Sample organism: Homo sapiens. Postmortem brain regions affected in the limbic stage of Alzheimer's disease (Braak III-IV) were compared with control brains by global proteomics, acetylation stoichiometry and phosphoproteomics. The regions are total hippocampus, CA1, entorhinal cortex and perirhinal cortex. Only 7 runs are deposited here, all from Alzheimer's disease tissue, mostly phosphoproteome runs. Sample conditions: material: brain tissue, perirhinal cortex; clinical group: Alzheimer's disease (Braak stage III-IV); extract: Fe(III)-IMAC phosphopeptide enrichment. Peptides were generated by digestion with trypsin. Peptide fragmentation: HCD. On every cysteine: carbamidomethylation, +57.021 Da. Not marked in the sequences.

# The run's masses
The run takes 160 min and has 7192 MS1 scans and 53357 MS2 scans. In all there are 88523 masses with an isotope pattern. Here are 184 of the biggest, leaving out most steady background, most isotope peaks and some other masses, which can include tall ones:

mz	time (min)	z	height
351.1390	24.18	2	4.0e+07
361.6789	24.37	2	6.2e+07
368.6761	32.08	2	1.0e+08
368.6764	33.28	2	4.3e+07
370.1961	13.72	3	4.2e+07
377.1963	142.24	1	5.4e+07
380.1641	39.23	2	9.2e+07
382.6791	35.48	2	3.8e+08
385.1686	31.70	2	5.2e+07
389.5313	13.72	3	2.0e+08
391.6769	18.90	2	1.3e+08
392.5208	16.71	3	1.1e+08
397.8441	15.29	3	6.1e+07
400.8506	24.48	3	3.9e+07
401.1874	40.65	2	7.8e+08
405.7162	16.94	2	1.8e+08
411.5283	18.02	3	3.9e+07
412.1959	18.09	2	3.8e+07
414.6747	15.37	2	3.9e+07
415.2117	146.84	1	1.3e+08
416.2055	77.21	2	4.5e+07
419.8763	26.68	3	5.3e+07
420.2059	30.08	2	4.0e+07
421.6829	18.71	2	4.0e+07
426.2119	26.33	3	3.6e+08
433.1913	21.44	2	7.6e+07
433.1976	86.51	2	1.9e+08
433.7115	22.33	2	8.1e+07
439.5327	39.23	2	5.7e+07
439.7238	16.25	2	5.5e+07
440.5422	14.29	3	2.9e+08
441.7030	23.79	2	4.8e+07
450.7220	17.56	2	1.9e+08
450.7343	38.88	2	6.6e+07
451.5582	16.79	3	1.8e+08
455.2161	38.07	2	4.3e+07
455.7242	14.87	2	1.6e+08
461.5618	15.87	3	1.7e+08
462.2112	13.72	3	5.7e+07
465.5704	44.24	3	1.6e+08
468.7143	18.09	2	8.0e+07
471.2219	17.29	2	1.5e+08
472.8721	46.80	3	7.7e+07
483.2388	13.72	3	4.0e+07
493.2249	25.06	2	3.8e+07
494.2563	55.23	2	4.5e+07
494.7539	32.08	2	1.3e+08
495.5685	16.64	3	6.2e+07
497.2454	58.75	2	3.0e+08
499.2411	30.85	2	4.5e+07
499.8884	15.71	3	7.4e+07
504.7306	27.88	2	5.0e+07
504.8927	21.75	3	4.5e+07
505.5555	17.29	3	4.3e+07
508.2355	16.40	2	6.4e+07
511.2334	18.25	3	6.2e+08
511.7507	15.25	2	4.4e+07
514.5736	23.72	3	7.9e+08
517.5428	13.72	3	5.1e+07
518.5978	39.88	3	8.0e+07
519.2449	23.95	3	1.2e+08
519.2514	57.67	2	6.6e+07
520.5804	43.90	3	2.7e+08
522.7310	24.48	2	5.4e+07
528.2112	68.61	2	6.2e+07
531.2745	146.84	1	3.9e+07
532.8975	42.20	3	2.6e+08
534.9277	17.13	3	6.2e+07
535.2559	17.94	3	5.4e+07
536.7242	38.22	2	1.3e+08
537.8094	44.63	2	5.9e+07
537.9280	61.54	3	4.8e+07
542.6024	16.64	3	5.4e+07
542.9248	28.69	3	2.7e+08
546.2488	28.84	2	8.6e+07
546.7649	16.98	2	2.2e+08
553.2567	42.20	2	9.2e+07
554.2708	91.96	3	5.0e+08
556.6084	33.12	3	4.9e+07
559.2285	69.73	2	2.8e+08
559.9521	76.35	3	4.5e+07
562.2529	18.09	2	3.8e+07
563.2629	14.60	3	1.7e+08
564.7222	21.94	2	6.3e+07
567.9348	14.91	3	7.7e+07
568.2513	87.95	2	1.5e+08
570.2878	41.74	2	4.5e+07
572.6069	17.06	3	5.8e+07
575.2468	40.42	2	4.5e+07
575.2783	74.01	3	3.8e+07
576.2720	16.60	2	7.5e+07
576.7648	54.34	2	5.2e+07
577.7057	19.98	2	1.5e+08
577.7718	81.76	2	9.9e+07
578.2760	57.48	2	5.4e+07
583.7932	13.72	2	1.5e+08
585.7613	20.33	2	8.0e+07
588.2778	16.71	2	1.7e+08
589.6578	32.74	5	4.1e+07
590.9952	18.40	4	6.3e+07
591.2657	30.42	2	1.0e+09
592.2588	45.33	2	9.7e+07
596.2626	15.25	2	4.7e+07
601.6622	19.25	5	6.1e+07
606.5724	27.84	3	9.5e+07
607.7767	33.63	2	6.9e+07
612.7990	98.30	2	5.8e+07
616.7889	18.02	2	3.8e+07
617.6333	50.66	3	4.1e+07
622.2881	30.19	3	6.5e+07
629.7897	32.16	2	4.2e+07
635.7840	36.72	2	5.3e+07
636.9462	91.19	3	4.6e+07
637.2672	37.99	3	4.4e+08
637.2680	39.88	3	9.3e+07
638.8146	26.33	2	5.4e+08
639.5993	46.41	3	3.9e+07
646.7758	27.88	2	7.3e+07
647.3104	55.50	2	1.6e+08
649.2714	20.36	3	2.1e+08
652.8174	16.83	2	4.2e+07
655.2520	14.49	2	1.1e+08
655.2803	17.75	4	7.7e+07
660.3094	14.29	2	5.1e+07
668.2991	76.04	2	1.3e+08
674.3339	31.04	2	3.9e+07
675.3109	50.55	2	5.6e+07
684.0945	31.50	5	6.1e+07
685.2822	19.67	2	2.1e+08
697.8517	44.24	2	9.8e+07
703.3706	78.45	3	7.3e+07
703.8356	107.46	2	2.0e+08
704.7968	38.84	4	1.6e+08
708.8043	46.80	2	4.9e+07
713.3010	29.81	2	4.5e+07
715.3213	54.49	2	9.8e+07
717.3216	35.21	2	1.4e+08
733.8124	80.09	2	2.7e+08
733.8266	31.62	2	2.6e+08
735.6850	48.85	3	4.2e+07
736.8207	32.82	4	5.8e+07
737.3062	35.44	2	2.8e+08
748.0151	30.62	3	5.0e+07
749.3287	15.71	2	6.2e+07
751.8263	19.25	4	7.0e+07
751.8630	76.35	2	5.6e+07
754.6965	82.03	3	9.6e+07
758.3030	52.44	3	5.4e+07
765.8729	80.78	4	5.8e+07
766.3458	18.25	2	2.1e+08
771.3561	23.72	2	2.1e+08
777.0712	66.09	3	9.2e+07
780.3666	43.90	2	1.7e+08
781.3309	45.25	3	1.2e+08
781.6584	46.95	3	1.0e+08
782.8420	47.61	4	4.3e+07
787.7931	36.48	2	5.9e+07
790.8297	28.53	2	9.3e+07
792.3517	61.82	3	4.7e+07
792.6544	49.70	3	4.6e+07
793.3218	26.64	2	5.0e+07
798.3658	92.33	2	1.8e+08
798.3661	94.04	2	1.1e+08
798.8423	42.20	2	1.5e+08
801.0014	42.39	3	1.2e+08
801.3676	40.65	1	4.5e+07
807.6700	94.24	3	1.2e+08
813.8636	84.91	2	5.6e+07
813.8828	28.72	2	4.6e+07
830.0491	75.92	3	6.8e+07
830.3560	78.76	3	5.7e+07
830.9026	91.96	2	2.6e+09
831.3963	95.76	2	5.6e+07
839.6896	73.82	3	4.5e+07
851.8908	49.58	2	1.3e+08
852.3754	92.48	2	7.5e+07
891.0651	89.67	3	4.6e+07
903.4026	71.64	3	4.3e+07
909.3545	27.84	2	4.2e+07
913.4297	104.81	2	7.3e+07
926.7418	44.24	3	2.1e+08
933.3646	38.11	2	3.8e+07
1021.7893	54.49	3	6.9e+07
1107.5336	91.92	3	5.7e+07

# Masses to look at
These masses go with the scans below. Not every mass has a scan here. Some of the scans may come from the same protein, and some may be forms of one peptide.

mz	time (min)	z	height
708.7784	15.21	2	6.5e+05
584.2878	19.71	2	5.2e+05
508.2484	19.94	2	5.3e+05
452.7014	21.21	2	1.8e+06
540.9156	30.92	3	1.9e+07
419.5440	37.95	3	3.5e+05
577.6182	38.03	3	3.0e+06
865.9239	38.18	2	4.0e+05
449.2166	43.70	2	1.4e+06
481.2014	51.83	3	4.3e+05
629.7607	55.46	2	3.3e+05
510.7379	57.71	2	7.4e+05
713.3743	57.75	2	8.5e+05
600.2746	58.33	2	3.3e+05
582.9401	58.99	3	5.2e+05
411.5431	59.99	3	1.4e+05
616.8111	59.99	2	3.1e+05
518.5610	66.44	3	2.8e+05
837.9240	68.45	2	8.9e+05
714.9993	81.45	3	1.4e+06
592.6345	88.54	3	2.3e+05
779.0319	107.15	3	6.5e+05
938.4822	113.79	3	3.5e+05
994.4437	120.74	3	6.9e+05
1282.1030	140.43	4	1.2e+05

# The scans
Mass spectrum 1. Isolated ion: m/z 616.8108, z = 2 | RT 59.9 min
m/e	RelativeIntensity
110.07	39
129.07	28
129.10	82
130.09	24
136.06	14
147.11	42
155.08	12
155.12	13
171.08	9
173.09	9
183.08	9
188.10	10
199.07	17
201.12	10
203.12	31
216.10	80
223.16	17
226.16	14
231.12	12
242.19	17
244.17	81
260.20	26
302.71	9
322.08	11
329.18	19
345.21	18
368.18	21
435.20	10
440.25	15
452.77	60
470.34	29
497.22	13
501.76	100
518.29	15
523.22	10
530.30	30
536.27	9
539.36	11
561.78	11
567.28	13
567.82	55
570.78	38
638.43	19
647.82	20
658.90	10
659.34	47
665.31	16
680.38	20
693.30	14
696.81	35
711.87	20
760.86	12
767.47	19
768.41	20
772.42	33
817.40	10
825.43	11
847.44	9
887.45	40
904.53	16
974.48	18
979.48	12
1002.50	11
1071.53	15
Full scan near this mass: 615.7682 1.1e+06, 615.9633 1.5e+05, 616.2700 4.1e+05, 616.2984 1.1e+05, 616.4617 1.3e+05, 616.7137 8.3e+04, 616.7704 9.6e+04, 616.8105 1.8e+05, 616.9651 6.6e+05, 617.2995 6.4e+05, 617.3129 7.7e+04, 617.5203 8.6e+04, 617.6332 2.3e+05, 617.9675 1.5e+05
Annotation: imm H at 110.07 | y1-H2O at 129.10 | y1-NH3 at 130.09 | y1 at 147.11 | a2 at 203.12 | b2 at 231.12 | y2-H2O at 242.19 | y2 at 260.20 | b3 at 368.18 | y8-H3PO4²⁺ at 452.77 | y4 at 470.34 | b4 at 497.22 | y8²⁺ at 501.76 | y9-H3PO4²⁺ at 518.29 | y5-H3PO4 at 539.36 | y9²⁺ at 567.28 | parent-H3PO4²⁺ at 567.82 | y6-H3PO4 at 638.43 | b6-H3PO4 at 665.31 | y7-H3PO4 at 767.47 | y7-H2O at 847.44 | y8-H3PO4 at 904.53 | y8 at 1002.50
Proposed peptide: VMHEVS[Phospho]PILK
How sure: confident

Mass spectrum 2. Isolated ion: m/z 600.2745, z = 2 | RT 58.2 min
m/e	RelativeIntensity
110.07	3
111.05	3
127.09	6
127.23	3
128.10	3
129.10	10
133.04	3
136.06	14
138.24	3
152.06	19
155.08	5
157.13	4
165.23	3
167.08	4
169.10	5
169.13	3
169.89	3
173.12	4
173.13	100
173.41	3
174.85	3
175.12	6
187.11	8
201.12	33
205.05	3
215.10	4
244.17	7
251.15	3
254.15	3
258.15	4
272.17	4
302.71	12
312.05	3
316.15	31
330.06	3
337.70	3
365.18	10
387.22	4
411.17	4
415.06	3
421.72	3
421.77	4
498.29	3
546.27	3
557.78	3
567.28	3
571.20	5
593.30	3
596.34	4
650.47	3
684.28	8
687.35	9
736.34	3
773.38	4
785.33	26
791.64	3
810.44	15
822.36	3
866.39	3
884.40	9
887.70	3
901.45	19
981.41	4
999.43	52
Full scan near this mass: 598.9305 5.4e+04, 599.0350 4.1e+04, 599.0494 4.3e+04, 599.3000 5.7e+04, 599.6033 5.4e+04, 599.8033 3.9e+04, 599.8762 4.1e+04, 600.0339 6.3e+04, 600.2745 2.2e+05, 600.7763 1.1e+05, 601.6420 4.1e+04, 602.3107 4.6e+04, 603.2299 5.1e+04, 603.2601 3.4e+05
Annotation: y1-H2O at 129.10 | imm C(cam) at 133.04 | a2 at 173.13 | internal VD-CO at 187.11 | b2 at 201.12 | internal VD at 215.10 | y2 at 244.17 | b3 at 316.15 | y3 at 411.17 | y4 at 571.20 | y5 at 684.28 | y6-H3PO4 at 687.35 | y6 at 785.33 | y7-H2O at 866.39 | y7 at 884.40 | y8-H3PO4 at 901.45 | y8-H2O at 981.41 | y8 at 999.43
Proposed peptide: TVDVTICS[Phospho]PK
How sure: confident

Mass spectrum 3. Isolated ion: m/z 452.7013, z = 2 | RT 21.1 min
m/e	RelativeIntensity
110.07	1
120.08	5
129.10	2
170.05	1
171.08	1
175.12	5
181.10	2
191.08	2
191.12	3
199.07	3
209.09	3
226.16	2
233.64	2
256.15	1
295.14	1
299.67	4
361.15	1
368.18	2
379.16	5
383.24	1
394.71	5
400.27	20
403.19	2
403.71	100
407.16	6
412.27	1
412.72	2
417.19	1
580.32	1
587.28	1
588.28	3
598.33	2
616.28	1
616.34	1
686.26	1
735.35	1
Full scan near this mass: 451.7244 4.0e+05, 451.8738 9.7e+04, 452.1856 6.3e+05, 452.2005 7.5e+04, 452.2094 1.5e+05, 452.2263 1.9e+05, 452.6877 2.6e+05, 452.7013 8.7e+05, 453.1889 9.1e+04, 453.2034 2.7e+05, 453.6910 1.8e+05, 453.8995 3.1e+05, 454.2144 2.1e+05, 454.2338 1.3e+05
Annotation: y1 at 175.12 | a2 at 181.10 | b2-H2O at 191.08 | b2 at 209.09 | internal PK at 226.16 | y4-H2O²⁺ at 256.15 | y5-H3PO4²⁺ at 299.67 | y3-NH3 at 383.24 | y3 at 400.27 | parent-H3PO4²⁺ at 403.71 | b4-H3PO4 at 407.16 | y5-H3PO4 at 598.33
Proposed peptide: [Gln->pyro-Glu]-QPS[Phospho]EPKR
How sure: probable

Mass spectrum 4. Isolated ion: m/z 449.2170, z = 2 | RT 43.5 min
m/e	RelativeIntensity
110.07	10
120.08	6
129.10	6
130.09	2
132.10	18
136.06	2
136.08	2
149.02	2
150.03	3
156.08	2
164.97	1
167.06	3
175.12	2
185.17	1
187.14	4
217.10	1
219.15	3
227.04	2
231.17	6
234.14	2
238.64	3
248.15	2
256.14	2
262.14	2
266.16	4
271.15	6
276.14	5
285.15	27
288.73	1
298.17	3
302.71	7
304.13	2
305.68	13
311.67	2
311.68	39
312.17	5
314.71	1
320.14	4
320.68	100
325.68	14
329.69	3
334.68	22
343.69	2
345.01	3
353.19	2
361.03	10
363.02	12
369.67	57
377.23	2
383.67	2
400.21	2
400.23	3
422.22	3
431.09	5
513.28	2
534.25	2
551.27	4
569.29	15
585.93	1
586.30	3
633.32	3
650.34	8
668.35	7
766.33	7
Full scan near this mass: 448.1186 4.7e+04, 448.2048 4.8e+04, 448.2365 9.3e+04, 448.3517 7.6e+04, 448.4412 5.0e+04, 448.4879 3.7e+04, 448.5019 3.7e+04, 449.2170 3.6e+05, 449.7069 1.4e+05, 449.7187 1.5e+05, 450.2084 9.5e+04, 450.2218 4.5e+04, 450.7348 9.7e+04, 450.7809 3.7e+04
Annotation: imm H at 110.07 | imm F at 120.08 | y1 at 132.10 | y2 at 231.17 | b2-H2O at 248.15 | b2 at 266.16 | b5-H3PO4²⁺ at 285.15 | b6-H3PO4²⁺ at 334.68 | b3 at 353.19 | b6²⁺ at 383.67 | parent-H3PO4²⁺ at 400.23 | b4-H3PO4 at 422.22 | b5-H3PO4 at 569.29 | b6-H3PO4 at 668.35 | b6 at 766.33
Proposed peptide: HKSS[Phospho]FVI
How sure: probable

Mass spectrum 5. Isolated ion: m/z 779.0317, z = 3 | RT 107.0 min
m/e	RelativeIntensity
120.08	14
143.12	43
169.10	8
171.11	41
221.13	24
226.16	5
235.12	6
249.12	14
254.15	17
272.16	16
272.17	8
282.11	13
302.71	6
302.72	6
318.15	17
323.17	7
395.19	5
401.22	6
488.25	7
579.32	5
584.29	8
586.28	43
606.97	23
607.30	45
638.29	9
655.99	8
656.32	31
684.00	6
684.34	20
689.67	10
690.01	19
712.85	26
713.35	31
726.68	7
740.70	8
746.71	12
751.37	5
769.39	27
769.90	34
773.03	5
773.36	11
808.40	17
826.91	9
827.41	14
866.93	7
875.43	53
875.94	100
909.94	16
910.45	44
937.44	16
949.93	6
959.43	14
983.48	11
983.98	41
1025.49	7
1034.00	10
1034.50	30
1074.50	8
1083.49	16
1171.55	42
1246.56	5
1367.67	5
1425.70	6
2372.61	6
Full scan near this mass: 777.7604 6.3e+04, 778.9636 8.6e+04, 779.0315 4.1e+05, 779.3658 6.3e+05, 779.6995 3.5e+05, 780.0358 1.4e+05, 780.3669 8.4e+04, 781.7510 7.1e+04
Annotation: imm F at 120.08 | a2 at 143.12 | b2 at 171.11 | internal TF-CO at 221.13 | internal PH at 235.12 | internal TF at 249.12 | b3-H2O at 254.15 | b3 at 272.16 | b4-H2O at 401.22 | b5-H3PO4 at 488.25 | internal PDLGPV at 579.32 | y10²⁺ at 586.28 | y5 at 638.29 | y12²⁺ at 684.34 | y13²⁺ at 712.85 | y13²⁺ M+1 at 713.35 | y6 at 751.37 | y14²⁺ at 769.39 | y14²⁺ M+1 at 769.90 | parent-H2O³⁺ at 773.03 | parent-NH3³⁺ at 773.36 | y7 at 808.40 | y15²⁺ at 826.91 | y15²⁺ M+1 at 827.41 | y16-NH3²⁺ at 866.93 | y16²⁺ at 875.43 | y16²⁺ M+1 at 875.94 | y17-H3PO4²⁺ at 909.94 | y8 at 937.44 | y17-H2O²⁺ at 949.93 | y18-H3PO4²⁺ at 983.48 | y19-H3PO4²⁺ at 1034.00 | y9 at 1074.50 | y10 at 1171.55 | y12 at 1367.67
Proposed peptide: AVTFS[Phospho]PDLGPVPHEGLGEYNR
How sure: confident

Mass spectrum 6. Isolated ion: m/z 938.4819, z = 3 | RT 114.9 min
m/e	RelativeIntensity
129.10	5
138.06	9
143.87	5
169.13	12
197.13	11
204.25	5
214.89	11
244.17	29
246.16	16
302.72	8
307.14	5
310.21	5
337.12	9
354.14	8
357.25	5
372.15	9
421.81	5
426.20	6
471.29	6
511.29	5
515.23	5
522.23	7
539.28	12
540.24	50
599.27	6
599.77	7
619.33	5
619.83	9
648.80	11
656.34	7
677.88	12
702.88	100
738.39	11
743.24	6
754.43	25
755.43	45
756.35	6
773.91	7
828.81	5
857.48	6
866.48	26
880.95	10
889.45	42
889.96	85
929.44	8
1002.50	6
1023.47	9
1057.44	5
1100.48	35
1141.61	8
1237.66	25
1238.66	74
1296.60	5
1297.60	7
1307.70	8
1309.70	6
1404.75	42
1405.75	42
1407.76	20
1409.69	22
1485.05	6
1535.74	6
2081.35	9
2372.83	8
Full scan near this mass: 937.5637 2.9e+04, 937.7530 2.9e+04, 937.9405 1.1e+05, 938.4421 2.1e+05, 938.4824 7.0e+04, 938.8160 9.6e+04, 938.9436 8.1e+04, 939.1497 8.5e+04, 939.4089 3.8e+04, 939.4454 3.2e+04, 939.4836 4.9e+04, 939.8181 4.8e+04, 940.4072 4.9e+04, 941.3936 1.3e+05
Annotation: y2 at 246.16 | internal PVI at 310.21 | internal PPSSG at 426.20 | b10²⁺ at 515.23 | internal PPSSGL at 539.28 | b12²⁺ at 599.27 | b12²⁺ M+1 at 599.77 | b13²⁺ at 648.80 | y6 at 656.34 | y14²⁺ at 702.88 | b7 at 756.35 | y17²⁺ at 857.48 | y8 at 866.48 | b11-H3PO4 at 1002.50 | b11 at 1100.48 | b13 at 1296.60 | b13 M+1 at 1297.60 | y13 at 1307.70 | y14 at 1404.75 | y14 M+1 at 1405.75 | b14 at 1409.69
Proposed peptide: AALHS[Phospho]PVSEGAPVIPPSSGLPLPTPDAR
How sure: probable

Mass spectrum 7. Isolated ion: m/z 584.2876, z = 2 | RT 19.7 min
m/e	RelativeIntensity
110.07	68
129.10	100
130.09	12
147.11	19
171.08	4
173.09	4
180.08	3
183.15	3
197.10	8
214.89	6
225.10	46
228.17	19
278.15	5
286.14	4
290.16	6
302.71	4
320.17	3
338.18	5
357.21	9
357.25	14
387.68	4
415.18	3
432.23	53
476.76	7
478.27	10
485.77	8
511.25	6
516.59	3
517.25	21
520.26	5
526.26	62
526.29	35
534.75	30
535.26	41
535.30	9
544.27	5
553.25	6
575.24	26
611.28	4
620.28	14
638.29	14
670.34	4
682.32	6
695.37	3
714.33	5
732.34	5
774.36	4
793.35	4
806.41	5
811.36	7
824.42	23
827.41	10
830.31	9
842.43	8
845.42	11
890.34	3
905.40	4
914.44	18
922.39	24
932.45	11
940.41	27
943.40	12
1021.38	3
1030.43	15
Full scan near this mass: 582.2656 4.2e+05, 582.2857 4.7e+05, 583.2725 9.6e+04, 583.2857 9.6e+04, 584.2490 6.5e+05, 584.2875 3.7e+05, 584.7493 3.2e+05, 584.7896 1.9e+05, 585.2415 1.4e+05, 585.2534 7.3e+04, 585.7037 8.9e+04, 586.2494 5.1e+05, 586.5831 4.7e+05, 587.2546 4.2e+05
Annotation: y1-H2O at 129.10 | y1-NH3 at 130.09 | y1 at 147.11 | b2 at 228.17 | b3 at 357.21 | y3 at 357.25 | y9-H3PO4²⁺ at 485.77 | y9²⁺ at 534.75 | parent-H3PO4²⁺ at 535.30 | y5 at 611.28 | y6 at 682.32 | y7-H2O at 793.35 | y7 at 811.36 | y8-H3PO4 at 842.43 | y8-H2O at 922.39 | y8 at 940.41
Proposed peptide: VKEEASS[Phospho]PLK
How sure: likely
Next best: VKEEAS[Phospho]SPLK (unlikely)

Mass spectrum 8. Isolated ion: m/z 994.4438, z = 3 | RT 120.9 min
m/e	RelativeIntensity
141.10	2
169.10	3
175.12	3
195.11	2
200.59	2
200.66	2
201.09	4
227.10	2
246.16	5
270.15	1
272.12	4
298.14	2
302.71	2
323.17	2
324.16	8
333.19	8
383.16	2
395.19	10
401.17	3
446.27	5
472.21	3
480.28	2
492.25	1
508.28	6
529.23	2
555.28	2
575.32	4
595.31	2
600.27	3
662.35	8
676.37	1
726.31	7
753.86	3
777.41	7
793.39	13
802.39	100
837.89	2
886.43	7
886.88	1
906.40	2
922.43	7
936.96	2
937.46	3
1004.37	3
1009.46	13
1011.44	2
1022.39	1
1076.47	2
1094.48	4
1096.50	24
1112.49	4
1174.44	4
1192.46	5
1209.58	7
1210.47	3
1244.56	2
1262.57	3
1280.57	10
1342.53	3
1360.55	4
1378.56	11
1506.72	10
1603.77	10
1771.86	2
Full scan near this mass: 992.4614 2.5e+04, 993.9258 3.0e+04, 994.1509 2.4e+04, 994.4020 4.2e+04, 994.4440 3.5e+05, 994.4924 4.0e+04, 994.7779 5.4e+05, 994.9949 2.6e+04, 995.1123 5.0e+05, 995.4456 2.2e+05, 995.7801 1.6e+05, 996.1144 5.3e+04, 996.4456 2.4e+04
Annotation: internal PA-CO at 141.10 | internal PA at 169.10 | y1 at 175.12 | internal PP at 195.11 | b2 at 201.09 | internal PE at 227.10 | y2 at 246.16 | internal TPA at 270.15 | b3 at 272.12 | internal PEA at 298.14 | internal PPE at 324.16 | y3 at 333.19 | b4-H2O at 383.16 | internal APPE at 395.19 | b4 at 401.17 | y4 at 446.27 | b5 at 472.21 | internal PAPPE at 492.25 | internal PPEAL at 508.28 | b6 at 529.23 | internal PTSTPA at 555.28 | y5 at 575.32 | internal PPEALS at 595.31 | b7 at 600.27 | y6 at 662.35 | b9-H3PO4 at 726.31 | y14²⁺ at 753.86 | y7 at 793.39 | y15²⁺ at 802.39 | y17²⁺ at 886.43 | y8 at 922.43 | y18²⁺ at 936.96 | y18²⁺ M+1 at 937.46 | b11-H2O at 1004.37 | y9 at 1009.46 | b12-H3PO4 at 1011.44 | b11 at 1022.39 | y10 at 1096.50 | b13-H3PO4 at 1112.49 | b13-H2O at 1192.46 | y11 at 1209.58 | b13 at 1210.47 | b15-H3PO4 at 1280.57 | b15-H2O at 1360.55 | b15 at 1378.56 | y14 at 1506.72 | y15 at 1603.77 | y17 at 1771.86
Proposed peptide: AEAEAGAGS[Phospho]PTSTPAPPEALSSEMSELSAR
How sure: confident

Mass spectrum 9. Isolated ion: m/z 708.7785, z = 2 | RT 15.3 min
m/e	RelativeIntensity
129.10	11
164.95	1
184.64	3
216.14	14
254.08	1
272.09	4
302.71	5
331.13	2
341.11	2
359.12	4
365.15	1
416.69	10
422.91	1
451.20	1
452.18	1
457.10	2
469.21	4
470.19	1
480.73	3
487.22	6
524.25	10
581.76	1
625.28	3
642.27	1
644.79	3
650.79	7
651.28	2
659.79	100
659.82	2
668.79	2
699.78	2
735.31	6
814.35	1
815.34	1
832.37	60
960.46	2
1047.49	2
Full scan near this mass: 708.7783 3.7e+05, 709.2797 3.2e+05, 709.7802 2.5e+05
Annotation: internal SK at 216.14 | b3-H3PO4 at 272.09 | b4-H3PO4 at 359.12 | y7²⁺ at 416.69 | b4 at 457.10 | y8²⁺ at 480.73 | b5-H3PO4 at 487.22 | y9²⁺ at 524.25 | y10²⁺ at 581.76 | y11²⁺ at 625.28 | parent-H3PO4²⁺ at 659.79 | parent-H2O²⁺ at 699.78 | y6 at 735.31 | y7-H2O at 814.35 | y7-NH3 at 815.34 | y7 at 832.37 | y8 at 960.46 | y9 at 1047.49
Proposed peptide: S[Phospho]SDSKPPSCSER
How sure: probable
Next best: SS[Phospho]DSKPPSCSER (unlikely)

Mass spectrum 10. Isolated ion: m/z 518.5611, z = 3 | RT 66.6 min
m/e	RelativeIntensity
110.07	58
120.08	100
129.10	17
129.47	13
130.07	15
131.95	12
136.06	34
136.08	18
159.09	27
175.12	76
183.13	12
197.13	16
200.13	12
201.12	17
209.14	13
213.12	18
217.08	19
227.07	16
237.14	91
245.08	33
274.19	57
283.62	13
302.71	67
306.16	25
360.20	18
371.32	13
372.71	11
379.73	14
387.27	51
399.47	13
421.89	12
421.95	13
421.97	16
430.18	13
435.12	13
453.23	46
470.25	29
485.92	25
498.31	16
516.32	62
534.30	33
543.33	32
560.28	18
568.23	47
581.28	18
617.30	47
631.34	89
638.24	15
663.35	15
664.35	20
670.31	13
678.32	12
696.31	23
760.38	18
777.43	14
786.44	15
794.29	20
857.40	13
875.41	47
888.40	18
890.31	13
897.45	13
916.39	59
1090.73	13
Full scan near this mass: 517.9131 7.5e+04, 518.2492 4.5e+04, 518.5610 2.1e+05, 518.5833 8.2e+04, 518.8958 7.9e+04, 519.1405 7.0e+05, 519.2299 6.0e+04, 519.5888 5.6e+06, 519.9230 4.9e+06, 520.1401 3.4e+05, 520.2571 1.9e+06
Annotation: imm H at 110.07 | imm F at 120.08 | y1 at 175.12 | a2 at 209.14 | internal DE-CO at 217.08 | internal DE-H2O at 227.07 | b2 at 237.14 | internal DE at 245.08 | y2 at 274.19 | b3-H3PO4 at 306.16 | y3 at 387.27 | b4-H3PO4 at 453.23 | y4-H2O at 498.31 | y4 at 516.32 | b5-H3PO4 at 581.28 | y5 at 631.34 | b6-H3PO4 at 696.31 | y6 at 760.38 | b6 at 794.29 | y7-H2O at 857.40 | y7 at 875.41
Proposed peptide: HVS[Phospho]FQDEDEIVR
How sure: confident

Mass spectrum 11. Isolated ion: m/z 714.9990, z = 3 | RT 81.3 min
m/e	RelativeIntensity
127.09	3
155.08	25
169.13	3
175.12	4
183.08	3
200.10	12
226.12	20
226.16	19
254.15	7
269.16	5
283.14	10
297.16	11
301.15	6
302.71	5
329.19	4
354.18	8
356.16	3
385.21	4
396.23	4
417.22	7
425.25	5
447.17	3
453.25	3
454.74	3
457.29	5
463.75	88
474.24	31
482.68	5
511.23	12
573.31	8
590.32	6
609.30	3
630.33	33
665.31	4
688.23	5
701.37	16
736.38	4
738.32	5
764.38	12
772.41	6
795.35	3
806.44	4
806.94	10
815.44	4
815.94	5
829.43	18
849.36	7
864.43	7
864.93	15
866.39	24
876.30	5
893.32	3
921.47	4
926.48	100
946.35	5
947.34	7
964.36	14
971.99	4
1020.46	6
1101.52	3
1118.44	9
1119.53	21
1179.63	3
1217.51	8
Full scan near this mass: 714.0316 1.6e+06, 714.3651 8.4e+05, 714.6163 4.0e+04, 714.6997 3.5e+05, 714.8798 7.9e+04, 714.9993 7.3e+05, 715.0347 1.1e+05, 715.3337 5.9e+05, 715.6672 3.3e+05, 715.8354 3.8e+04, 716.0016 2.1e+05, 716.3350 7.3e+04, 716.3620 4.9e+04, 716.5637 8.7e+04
Annotation: internal PG-CO at 127.09 | internal PG at 155.08 | y1 at 175.12 | internal GAA at 200.10 | internal GAP at 226.12 | internal PGV at 254.15 | internal GAPG at 283.14 | internal PGAA at 297.16 | internal PGAAG at 354.18 | b4-H3PO4 at 356.16 | y5 at 417.22 | internal PGAAGV at 453.25 | y12²⁺ at 463.75 | y6 at 474.24 | internal PPGMGA at 511.23 | y7 at 573.31 | y15²⁺ at 590.32 | y8 at 630.33 | b7-NH3 at 688.23 | y9 at 701.37 | b8-H3PO4 at 738.32 | y10 at 772.41 | b9-H3PO4 at 795.35 | y11 at 829.43 | b10-H3PO4 at 866.39 | b9-NH3 at 876.30 | b9 at 893.32 | y12 at 926.48 | b10-H2O at 946.35 | b10-NH3 at 947.34 | b10 at 964.36 | b12-H3PO4 at 1020.46 | b12 at 1118.44 | b13-H3PO4 at 1119.53 | y15 at 1179.63 | b13 at 1217.51
Proposed peptide: QSGT[Phospho]PPGMGAPGVPGAAGVGGAGGR
How sure: likely
Next best: QS[Phospho]GTPPGMGAPGVPGAAGVGGAGGR (unlikely)

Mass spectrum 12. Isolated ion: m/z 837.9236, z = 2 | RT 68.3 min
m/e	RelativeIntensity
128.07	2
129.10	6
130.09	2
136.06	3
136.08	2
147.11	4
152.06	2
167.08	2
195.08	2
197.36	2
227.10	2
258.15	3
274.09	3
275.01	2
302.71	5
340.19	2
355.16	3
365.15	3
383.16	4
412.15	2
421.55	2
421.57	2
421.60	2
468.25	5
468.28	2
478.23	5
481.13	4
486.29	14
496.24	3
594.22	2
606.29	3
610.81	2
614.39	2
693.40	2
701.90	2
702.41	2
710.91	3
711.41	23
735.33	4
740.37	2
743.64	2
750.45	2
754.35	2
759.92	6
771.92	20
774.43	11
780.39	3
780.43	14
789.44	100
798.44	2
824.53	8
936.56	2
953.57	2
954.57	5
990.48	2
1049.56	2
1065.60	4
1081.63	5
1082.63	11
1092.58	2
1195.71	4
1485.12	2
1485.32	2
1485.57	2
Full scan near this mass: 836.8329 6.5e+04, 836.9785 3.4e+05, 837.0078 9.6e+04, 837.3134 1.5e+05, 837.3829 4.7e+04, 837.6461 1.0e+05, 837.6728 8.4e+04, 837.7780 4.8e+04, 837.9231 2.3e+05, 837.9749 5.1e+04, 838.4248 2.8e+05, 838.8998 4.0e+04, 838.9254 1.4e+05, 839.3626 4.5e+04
Annotation: y1-H2O at 129.10 | y1-NH3 at 130.09 | y1 at 147.11 | y2-H2O at 258.15 | b4-H3PO4 at 383.16 | y4-H2O at 468.28 | b4 at 481.13 | y4 at 486.29 | b5-H3PO4 at 496.24 | b5 at 594.22 | y5 at 614.39 | y12-H2O²⁺ at 701.90 | y12-H2O²⁺ M+1 at 702.41 | y12²⁺ at 710.91 | y7 at 824.53 | y8 at 953.57 | y9 at 1081.63
Proposed peptide: SS[Phospho]PEIQEPIKPLEK
How sure: possible
Next best: S[Phospho]SPEIQEPIKPLEK (possible)

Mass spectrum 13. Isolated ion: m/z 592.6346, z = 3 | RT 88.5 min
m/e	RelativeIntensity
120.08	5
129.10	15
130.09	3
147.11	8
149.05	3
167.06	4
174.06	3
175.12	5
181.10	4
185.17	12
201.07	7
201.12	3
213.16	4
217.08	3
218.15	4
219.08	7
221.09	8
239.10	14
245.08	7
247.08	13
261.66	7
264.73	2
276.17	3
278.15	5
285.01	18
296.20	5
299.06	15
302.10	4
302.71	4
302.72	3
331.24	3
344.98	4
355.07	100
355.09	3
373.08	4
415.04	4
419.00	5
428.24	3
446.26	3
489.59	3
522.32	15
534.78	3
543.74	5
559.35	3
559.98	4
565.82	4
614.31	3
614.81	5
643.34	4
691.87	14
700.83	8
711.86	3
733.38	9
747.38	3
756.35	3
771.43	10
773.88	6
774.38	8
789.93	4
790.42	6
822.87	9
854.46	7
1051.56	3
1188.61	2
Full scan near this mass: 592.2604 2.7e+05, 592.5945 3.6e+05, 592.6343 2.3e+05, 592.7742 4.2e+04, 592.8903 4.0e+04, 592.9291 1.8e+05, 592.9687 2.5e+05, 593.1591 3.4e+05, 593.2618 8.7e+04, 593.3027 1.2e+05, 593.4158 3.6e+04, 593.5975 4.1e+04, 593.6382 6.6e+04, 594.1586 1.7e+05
Annotation: y1 at 175.12 | a2 at 185.17 | b2 at 213.16 | y4²⁺ at 261.66 | b3-H3PO4 at 296.20 | y4 at 522.32 | parent-H3PO4³⁺ at 559.98 | y11²⁺ at 643.34 | y12²⁺ at 691.87 | y13-H3PO4²⁺ at 733.38 | y14-H3PO4²⁺ at 789.93 | y14-H3PO4²⁺ M+1 at 790.42 | y9 at 1051.56 | y10 at 1188.61
Proposed peptide: VLT[Phospho]PPHDVDSLPHLR
How sure: confident

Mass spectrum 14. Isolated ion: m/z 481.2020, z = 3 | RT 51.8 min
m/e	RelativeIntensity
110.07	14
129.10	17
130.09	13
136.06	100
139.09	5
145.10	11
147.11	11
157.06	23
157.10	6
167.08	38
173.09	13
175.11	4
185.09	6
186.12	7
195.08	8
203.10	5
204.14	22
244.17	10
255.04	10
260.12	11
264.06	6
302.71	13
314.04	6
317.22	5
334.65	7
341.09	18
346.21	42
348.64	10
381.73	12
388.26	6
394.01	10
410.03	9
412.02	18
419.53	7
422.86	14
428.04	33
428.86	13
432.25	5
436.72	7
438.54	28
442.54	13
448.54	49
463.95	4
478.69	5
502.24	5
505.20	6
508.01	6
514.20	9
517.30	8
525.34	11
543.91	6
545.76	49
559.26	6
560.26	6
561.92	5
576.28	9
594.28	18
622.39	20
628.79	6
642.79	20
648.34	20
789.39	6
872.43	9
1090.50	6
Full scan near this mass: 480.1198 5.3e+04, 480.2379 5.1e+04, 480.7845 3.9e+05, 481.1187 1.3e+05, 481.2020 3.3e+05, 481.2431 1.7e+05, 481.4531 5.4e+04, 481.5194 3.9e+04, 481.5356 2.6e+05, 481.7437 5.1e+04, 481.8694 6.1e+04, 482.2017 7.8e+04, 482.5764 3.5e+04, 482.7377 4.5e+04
Annotation: imm H at 110.07 | y1-H2O at 129.10 | y1-NH3 at 130.09 | y1 at 147.11 | b2-H3PO4 at 157.06 | y2-H2O at 186.12 | y2 at 204.14 | b2 at 255.04 | y3 at 317.22 | b7-H3PO4²⁺ at 348.64 | y4 at 388.26 | y8²⁺ at 436.72 | parent-H3PO4³⁺ at 448.54 | b9-H3PO4²⁺ at 478.69 | y9²⁺ at 502.24 | b10-H3PO4²⁺ at 514.20 | y5 at 517.30 | y10²⁺ at 545.76 | y11²⁺ at 594.28 | y12-H3PO4²⁺ at 628.79 | y6 at 648.34 | y8 at 872.43 | y10 at 1090.50
Proposed peptide: SS[Phospho]PSMSHMEALGK
How sure: likely
Next best: S[Phospho]SPSMSHMEALGK (unlikely)

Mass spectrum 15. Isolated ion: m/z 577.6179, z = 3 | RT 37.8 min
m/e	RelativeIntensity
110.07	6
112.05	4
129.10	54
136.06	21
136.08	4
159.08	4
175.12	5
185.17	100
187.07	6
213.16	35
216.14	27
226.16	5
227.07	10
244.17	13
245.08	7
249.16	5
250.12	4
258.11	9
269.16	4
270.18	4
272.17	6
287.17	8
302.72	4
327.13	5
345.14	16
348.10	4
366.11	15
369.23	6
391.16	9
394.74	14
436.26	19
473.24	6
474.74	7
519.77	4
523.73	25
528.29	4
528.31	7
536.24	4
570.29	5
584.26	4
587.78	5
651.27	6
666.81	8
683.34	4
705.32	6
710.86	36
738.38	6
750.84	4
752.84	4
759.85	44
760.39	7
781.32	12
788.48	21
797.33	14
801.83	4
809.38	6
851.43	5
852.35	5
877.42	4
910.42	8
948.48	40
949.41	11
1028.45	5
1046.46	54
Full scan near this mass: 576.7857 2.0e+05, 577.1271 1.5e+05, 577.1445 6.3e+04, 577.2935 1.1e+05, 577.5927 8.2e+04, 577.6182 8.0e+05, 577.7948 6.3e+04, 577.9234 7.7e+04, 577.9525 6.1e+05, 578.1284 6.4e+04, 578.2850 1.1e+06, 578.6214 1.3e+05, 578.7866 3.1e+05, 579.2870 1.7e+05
Annotation: y1-H2O at 129.10 | internal AS at 159.08 | a2 at 185.17 | internal GE at 187.07 | b2 at 213.16 | internal SK at 216.14 | y2-H2O at 226.16 | y2 at 244.17 | internal GEA at 258.11 | internal ASK-H2O at 269.16 | b3 at 270.18 | internal ASK at 287.17 | internal GEAS at 345.14 | y7²⁺ at 391.16 | y10-H3PO4²⁺ at 474.74 | y10²⁺ at 523.73 | y11²⁺ at 587.78 | y13²⁺ at 666.81 | y7-H3PO4 at 683.34 | y15-H3PO4²⁺ at 710.86 | y15-H2O²⁺ at 750.84 | y15²⁺ at 759.85 | y16-H3PO4²⁺ at 760.39 | y7 at 781.32 | y16²⁺ at 809.38 | y9-H3PO4 at 851.43 | y8 at 852.35 | y10-H3PO4 at 948.48 | y9 at 949.41 | y10-H2O at 1028.45 | y10 at 1046.46
Proposed peptide: LVGEASKPPAPSEGS[Phospho]PK
How sure: probable
Next best: LVGEASKPPAPS[Phospho]EGSPK (unlikely)

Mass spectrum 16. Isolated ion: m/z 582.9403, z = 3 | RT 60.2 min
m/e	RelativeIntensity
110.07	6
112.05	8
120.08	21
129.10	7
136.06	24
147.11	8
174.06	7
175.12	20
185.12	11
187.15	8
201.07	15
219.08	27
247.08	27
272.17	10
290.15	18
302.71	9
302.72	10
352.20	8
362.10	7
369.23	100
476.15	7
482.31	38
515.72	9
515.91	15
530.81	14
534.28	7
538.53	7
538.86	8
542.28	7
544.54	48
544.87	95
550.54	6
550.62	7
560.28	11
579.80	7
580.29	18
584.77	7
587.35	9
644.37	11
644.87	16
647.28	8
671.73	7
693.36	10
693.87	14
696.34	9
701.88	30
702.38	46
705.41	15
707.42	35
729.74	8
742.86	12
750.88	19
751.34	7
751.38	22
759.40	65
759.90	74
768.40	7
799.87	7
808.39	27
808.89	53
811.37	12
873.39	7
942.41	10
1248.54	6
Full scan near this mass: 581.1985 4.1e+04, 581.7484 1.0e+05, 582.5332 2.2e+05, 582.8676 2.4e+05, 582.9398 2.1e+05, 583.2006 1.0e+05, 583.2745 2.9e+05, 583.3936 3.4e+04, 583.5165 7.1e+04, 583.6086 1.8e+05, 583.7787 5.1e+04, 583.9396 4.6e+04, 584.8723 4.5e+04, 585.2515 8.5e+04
Annotation: y1 at 175.12 | y3²⁺ at 185.12 | a2 at 219.08 | b2 at 247.08 | y2 at 272.17 | y3-NH3 at 352.20 | b3 at 362.10 | y3 at 369.23 | b4 at 476.15 | y4 at 482.31 | y9-H3PO4²⁺ at 530.81 | y9²⁺ at 579.80 | y10-H3PO4²⁺ at 587.35 | y11-H3PO4²⁺ at 644.37 | y11-H3PO4²⁺ M+1 at 644.87 | y11²⁺ at 693.36 | y11²⁺ M+1 at 693.87 | y12-H3PO4²⁺ at 701.88 | y12-H3PO4²⁺ M+1 at 702.38 | y6 at 707.42 | y13-H3PO4²⁺ at 759.40 | y13-H3PO4²⁺ M+1 at 759.90 | y13-NH3²⁺ at 799.87 | y13²⁺ at 808.39 | y13²⁺ M+1 at 808.89 | b7 at 873.39 | b8-H3PO4 at 942.41
Proposed peptide: MDDNLRQS[Phospho]PQLPPR
How sure: confident

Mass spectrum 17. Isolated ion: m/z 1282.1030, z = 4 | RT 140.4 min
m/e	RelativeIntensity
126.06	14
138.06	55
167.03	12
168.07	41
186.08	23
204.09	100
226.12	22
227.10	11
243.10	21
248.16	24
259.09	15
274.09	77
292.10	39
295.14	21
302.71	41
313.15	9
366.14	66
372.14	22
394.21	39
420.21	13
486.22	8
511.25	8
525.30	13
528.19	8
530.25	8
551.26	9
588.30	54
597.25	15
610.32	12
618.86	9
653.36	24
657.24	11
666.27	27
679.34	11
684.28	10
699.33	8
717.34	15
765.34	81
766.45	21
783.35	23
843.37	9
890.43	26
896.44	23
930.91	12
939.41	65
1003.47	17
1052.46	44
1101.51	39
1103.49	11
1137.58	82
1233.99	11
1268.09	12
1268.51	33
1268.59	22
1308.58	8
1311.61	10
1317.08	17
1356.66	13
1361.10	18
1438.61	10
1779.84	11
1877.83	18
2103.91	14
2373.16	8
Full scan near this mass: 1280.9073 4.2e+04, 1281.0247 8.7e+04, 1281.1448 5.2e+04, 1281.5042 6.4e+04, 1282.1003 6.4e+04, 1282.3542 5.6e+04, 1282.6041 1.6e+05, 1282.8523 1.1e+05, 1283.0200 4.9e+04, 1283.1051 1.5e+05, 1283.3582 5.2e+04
Annotation: none made
Proposed peptide: no peptide assigned

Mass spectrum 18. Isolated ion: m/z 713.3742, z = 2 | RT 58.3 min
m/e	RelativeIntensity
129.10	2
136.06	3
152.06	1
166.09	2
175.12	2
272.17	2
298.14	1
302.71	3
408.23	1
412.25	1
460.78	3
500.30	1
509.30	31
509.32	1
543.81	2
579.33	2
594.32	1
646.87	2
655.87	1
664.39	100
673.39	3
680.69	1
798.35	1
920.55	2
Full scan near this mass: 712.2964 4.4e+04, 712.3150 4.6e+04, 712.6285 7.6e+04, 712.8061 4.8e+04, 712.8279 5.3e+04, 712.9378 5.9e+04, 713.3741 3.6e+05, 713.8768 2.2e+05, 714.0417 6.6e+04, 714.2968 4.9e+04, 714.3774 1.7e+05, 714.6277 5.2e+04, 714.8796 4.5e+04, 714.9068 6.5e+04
Annotation: none made
Proposed peptide: no reliable match

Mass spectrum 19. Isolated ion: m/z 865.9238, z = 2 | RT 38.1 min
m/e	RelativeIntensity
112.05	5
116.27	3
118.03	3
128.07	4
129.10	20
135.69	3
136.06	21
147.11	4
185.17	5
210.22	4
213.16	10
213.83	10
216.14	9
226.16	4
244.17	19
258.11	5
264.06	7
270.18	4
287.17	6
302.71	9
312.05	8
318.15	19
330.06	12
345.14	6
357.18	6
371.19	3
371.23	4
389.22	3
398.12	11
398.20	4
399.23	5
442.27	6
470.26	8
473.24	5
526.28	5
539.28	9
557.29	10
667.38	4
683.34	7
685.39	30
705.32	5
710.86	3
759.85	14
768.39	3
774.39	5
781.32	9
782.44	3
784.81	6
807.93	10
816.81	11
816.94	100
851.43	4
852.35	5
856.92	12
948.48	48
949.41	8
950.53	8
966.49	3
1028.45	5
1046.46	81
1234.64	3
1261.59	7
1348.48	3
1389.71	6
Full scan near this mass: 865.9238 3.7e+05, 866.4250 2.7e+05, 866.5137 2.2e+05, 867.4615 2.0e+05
Same neutral mass as scan 15, in a different charge state and at about the same time. Recurring here: that scan's b2, b3, y2, y7, y8, y9, y10 and y15²⁺.
Annotation: y1-H2O at 129.10 | y1 at 147.11 | a2 at 185.17 | b2 at 213.16 | internal SK at 216.14 | y2-H2O at 226.16 | y2 at 244.17 | internal GEA at 258.11 | b3 at 270.18 | internal ASK at 287.17 | internal GEAS at 345.14 | internal VGEA at 357.18 | a4 at 371.23 | b4 at 399.23 | a5 at 442.27 | b5 at 470.26 | b6-H2O at 539.28 | b6 at 557.29 | b7-H2O at 667.38 | y7-H3PO4 at 683.34 | b7 at 685.39 | y15-H3PO4²⁺ at 710.86 | y15²⁺ at 759.85 | y7 at 781.32 | b8 at 782.44 | parent-H3PO4²⁺ at 816.94 | y9-H3PO4 at 851.43 | y8 at 852.35 | parent-H2O²⁺ at 856.92 | y10-H3PO4 at 948.48 | y9 at 949.41 | b10 at 950.53 | y10-H2O at 1028.45 | y10 at 1046.46 | y13-H3PO4 at 1234.64 | y12 at 1261.59 | b15-H3PO4 at 1389.71
Proposed peptide: LVGEASKPPAPSEGS[Phospho]PK
How sure: likely
Next best: LVGEASKPPAPS[Phospho]EGSPK (unlikely)

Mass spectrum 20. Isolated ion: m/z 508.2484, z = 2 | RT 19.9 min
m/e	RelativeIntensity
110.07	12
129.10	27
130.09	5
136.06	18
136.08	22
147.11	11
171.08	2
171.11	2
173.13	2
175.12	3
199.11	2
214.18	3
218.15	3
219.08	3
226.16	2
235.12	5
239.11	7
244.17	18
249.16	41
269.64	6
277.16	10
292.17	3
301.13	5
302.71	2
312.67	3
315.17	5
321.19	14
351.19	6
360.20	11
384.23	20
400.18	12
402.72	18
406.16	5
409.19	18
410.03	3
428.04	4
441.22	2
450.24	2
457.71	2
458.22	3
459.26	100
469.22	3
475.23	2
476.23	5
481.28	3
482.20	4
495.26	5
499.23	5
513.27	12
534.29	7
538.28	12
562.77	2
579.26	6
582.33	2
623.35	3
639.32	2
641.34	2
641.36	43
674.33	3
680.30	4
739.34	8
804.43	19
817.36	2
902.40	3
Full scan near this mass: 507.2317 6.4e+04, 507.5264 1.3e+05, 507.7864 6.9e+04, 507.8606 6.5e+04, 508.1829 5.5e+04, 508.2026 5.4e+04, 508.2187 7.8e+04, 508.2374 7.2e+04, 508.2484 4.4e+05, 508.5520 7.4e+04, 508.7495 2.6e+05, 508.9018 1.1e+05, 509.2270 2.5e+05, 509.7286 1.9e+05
Annotation: y1-H2O at 129.10 | y1-NH3 at 130.09 | imm Y at 136.08 | y1 at 147.11 | y2 at 218.15 | a2 at 249.16 | b2 at 277.16 | internal YK at 292.17 | y6-H3PO4²⁺ at 321.19 | y4-H3PO4 at 384.23 | y7-H3PO4²⁺ at 402.72 | parent-H3PO4²⁺ at 459.26 | y4 at 482.20 | y5-H3PO4 at 513.27 | b4 at 534.29 | y6-H3PO4 at 641.36 | y6 at 739.34 | y7-H3PO4 at 804.43 | y7 at 902.40
Proposed peptide: LYKEPS[Phospho]AK
How sure: confident

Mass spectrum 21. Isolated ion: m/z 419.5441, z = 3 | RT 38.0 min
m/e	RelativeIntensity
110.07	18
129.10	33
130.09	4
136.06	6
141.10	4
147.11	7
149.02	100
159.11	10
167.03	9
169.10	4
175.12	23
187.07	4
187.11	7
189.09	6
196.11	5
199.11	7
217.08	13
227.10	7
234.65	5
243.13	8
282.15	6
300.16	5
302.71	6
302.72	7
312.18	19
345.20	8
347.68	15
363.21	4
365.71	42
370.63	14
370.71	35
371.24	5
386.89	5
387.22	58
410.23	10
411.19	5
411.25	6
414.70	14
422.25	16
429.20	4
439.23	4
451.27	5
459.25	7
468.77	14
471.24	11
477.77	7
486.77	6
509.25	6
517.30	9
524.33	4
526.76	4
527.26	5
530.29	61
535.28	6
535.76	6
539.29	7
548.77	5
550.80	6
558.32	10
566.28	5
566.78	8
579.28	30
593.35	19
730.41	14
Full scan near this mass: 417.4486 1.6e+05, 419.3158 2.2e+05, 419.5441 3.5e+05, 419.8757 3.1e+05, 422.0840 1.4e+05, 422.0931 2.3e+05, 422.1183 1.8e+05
Annotation: imm H at 110.07 | a2 at 159.11 | b2-H2O at 169.10 | y1 at 175.12 | b2 at 187.11 | y2 at 312.18 | y6-H3PO4²⁺ at 365.71 | parent-H3PO4³⁺ at 386.89 | y3 at 411.25 | y6²⁺ at 414.70 | y7-H3PO4²⁺ at 422.25 | y7²⁺ at 471.24 | y8-H3PO4²⁺ at 486.77 | y4 at 524.33 | y8-H2O²⁺ at 526.76 | y9-H3PO4²⁺ at 530.29 | y8²⁺ at 535.76 | y9²⁺ at 579.28 | y5-H3PO4 at 593.35 | y6-H3PO4 at 730.41
Proposed peptide: VSEIHS[Phospho]LVHR
How sure: confident

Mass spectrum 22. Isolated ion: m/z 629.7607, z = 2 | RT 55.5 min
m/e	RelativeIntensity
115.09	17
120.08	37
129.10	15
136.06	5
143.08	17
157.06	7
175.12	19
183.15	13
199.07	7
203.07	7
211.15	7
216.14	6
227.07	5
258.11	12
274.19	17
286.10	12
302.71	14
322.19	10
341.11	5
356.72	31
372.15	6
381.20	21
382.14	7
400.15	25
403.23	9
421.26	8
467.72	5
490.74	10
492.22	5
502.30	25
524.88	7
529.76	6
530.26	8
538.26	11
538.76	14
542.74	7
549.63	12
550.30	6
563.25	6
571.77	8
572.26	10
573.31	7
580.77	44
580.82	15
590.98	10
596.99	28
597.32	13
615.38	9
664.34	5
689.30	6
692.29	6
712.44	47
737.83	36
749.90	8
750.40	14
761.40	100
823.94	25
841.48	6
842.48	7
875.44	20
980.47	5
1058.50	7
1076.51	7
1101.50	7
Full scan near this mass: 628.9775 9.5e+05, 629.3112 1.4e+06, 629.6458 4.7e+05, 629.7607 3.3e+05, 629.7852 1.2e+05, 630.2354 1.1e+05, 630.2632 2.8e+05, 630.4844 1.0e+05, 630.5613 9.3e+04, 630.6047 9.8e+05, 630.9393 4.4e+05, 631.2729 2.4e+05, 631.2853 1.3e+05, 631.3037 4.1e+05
Annotation: imm F at 120.08 | b2-H3PO4 at 157.06 | y1 at 175.12 | b3-H3PO4 at 286.10 | y2 at 322.19 | y6²⁺ at 381.20 | b4-H3PO4 at 400.15 | y3 at 421.26 | y4 at 550.30 | parent-H3PO4²⁺ at 580.77 | y5 at 664.34 | y6 at 761.40 | y7 at 875.44
Proposed peptide: SS[Phospho]ENPNEVFR
How sure: possible
Next best: S[Phospho]SENPNEVFR (possible)

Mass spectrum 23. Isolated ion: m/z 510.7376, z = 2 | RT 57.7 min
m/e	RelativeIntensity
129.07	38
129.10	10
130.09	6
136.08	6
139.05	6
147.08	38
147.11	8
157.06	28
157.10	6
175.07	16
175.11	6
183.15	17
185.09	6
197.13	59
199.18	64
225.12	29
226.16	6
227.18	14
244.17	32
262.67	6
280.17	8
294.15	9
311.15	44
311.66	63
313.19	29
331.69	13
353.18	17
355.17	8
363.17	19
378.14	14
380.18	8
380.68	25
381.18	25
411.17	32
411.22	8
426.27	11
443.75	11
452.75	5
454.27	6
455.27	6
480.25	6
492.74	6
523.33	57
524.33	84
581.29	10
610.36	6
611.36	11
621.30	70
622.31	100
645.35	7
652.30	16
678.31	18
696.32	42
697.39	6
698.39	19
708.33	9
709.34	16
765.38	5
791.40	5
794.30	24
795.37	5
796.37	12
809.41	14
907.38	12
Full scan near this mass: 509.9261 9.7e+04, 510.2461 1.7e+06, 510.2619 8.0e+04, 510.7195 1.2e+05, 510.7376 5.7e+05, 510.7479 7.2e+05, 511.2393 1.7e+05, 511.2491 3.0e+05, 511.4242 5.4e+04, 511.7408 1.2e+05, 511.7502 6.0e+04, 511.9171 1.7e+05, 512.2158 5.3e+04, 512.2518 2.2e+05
Annotation: y1-H2O at 129.10 | y1-NH3 at 130.09 | imm Y at 136.08 | y1 at 147.11 | a2 at 199.18 | b2 at 227.18 | y3 at 411.22 | y4-H3PO4 at 480.25 | y5-H3PO4 at 581.29 | y6-H3PO4 at 696.32 | y6 at 794.30 | y7-H3PO4 at 809.41 | y7 at 907.38
Proposed peptide: LLDTS[Phospho]TYK
How sure: likely
Next best: LLDT[Phospho]STYK (unlikely)

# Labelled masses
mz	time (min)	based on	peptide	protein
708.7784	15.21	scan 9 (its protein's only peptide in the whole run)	S[Phospho]SDSKPPSCSER (site uncertain)	ARHGAP26 (rests on one peptide)
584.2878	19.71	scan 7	VKEEASS[Phospho]PLK (site uncertain)	RERE
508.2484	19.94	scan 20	LYKEPS[Phospho]AK	CAMSAP3 (or a close relative)
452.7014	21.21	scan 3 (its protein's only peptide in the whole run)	[Gln->pyro-Glu]-QPS[Phospho]EPKR	RAB22A (rests on one peptide)
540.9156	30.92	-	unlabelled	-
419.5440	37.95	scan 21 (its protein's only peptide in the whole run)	VSEIHS[Phospho]LVHR	ARHGAP26 (rests on one peptide)
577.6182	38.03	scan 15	LVGEASKPPAPSEGS[Phospho]PK (site uncertain)	CAMSAP3
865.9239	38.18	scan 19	LVGEASKPPAPSEGS[Phospho]PK (site uncertain)	CAMSAP3
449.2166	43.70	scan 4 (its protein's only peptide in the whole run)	HKSS[Phospho]FVI	JAM3 (rests on one peptide)
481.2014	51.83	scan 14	SS[Phospho]PSMSHMEALGK (site uncertain)	CAMSAP3
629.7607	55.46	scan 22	SS[Phospho]ENPNEVFR (site uncertain)	USP5
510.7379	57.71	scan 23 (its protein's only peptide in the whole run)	LLDTS[Phospho]TYK (site uncertain)	PMVK (rests on one peptide)
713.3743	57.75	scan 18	unlabelled	-
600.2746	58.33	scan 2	TVDVTICS[Phospho]PK	PCDH19
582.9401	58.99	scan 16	MDDNLRQS[Phospho]PQLPPR	MTX3
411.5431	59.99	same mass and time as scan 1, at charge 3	VMHEVS[Phospho]PILK	PCDH19
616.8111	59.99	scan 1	VMHEVS[Phospho]PILK	PCDH19
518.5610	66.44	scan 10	HVS[Phospho]FQDEDEIVR	SPRED1
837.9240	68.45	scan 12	SS[Phospho]PEIQEPIKPLEK (site uncertain)	RELCH
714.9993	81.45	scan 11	QSGT[Phospho]PPGMGAPGVPGAAGVGGAGGR (site uncertain)	RELCH
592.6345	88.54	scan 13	VLT[Phospho]PPHDVDSLPHLR	CAMSAP3
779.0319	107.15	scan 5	AVTFS[Phospho]PDLGPVPHEGLGEYNR	CAMSAP3
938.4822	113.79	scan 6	AALHS[Phospho]PVSEGAPVIPPSSGLPLPTPDAR	SPHK2
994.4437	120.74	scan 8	AEAEAGAGS[Phospho]PTSTPAPPEALSSEMSELSAR	CAMSAP3
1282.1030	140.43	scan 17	unlabelled	-

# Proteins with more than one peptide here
- Scans 1 and 2: 2 peptides of Protocadherin-19 (PCDH19, Q8TAB3). These scans cover residues 1038-1047 and 1121-1130 of its 1148 residues.
- Scans 5, 8, 13, 14, 15, 19 and 20: 6 peptides of Calmodulin-regulated spectrin-associated protein 3 (CAMSAP3, Q9P1Y5). These scans cover residues 379-391, 533-549, 577-606, 681-701, 797-811 and 1112-1119 of its 1249 residues. 1 of the peptides could also come from a close relative.
- Scans 9 and 21: 2 peptides of Rho GTPase-activating protein 26 (ARHGAP26, Q9UNA1). These scans cover residues 486-495 and 588-599 of its 814 residues.
- Scans 11 and 12: 2 peptides of RAB11-binding protein RELCH (RELCH, Q9P260). These scans cover residues 140-164 and 243-256 of its 1216 residues.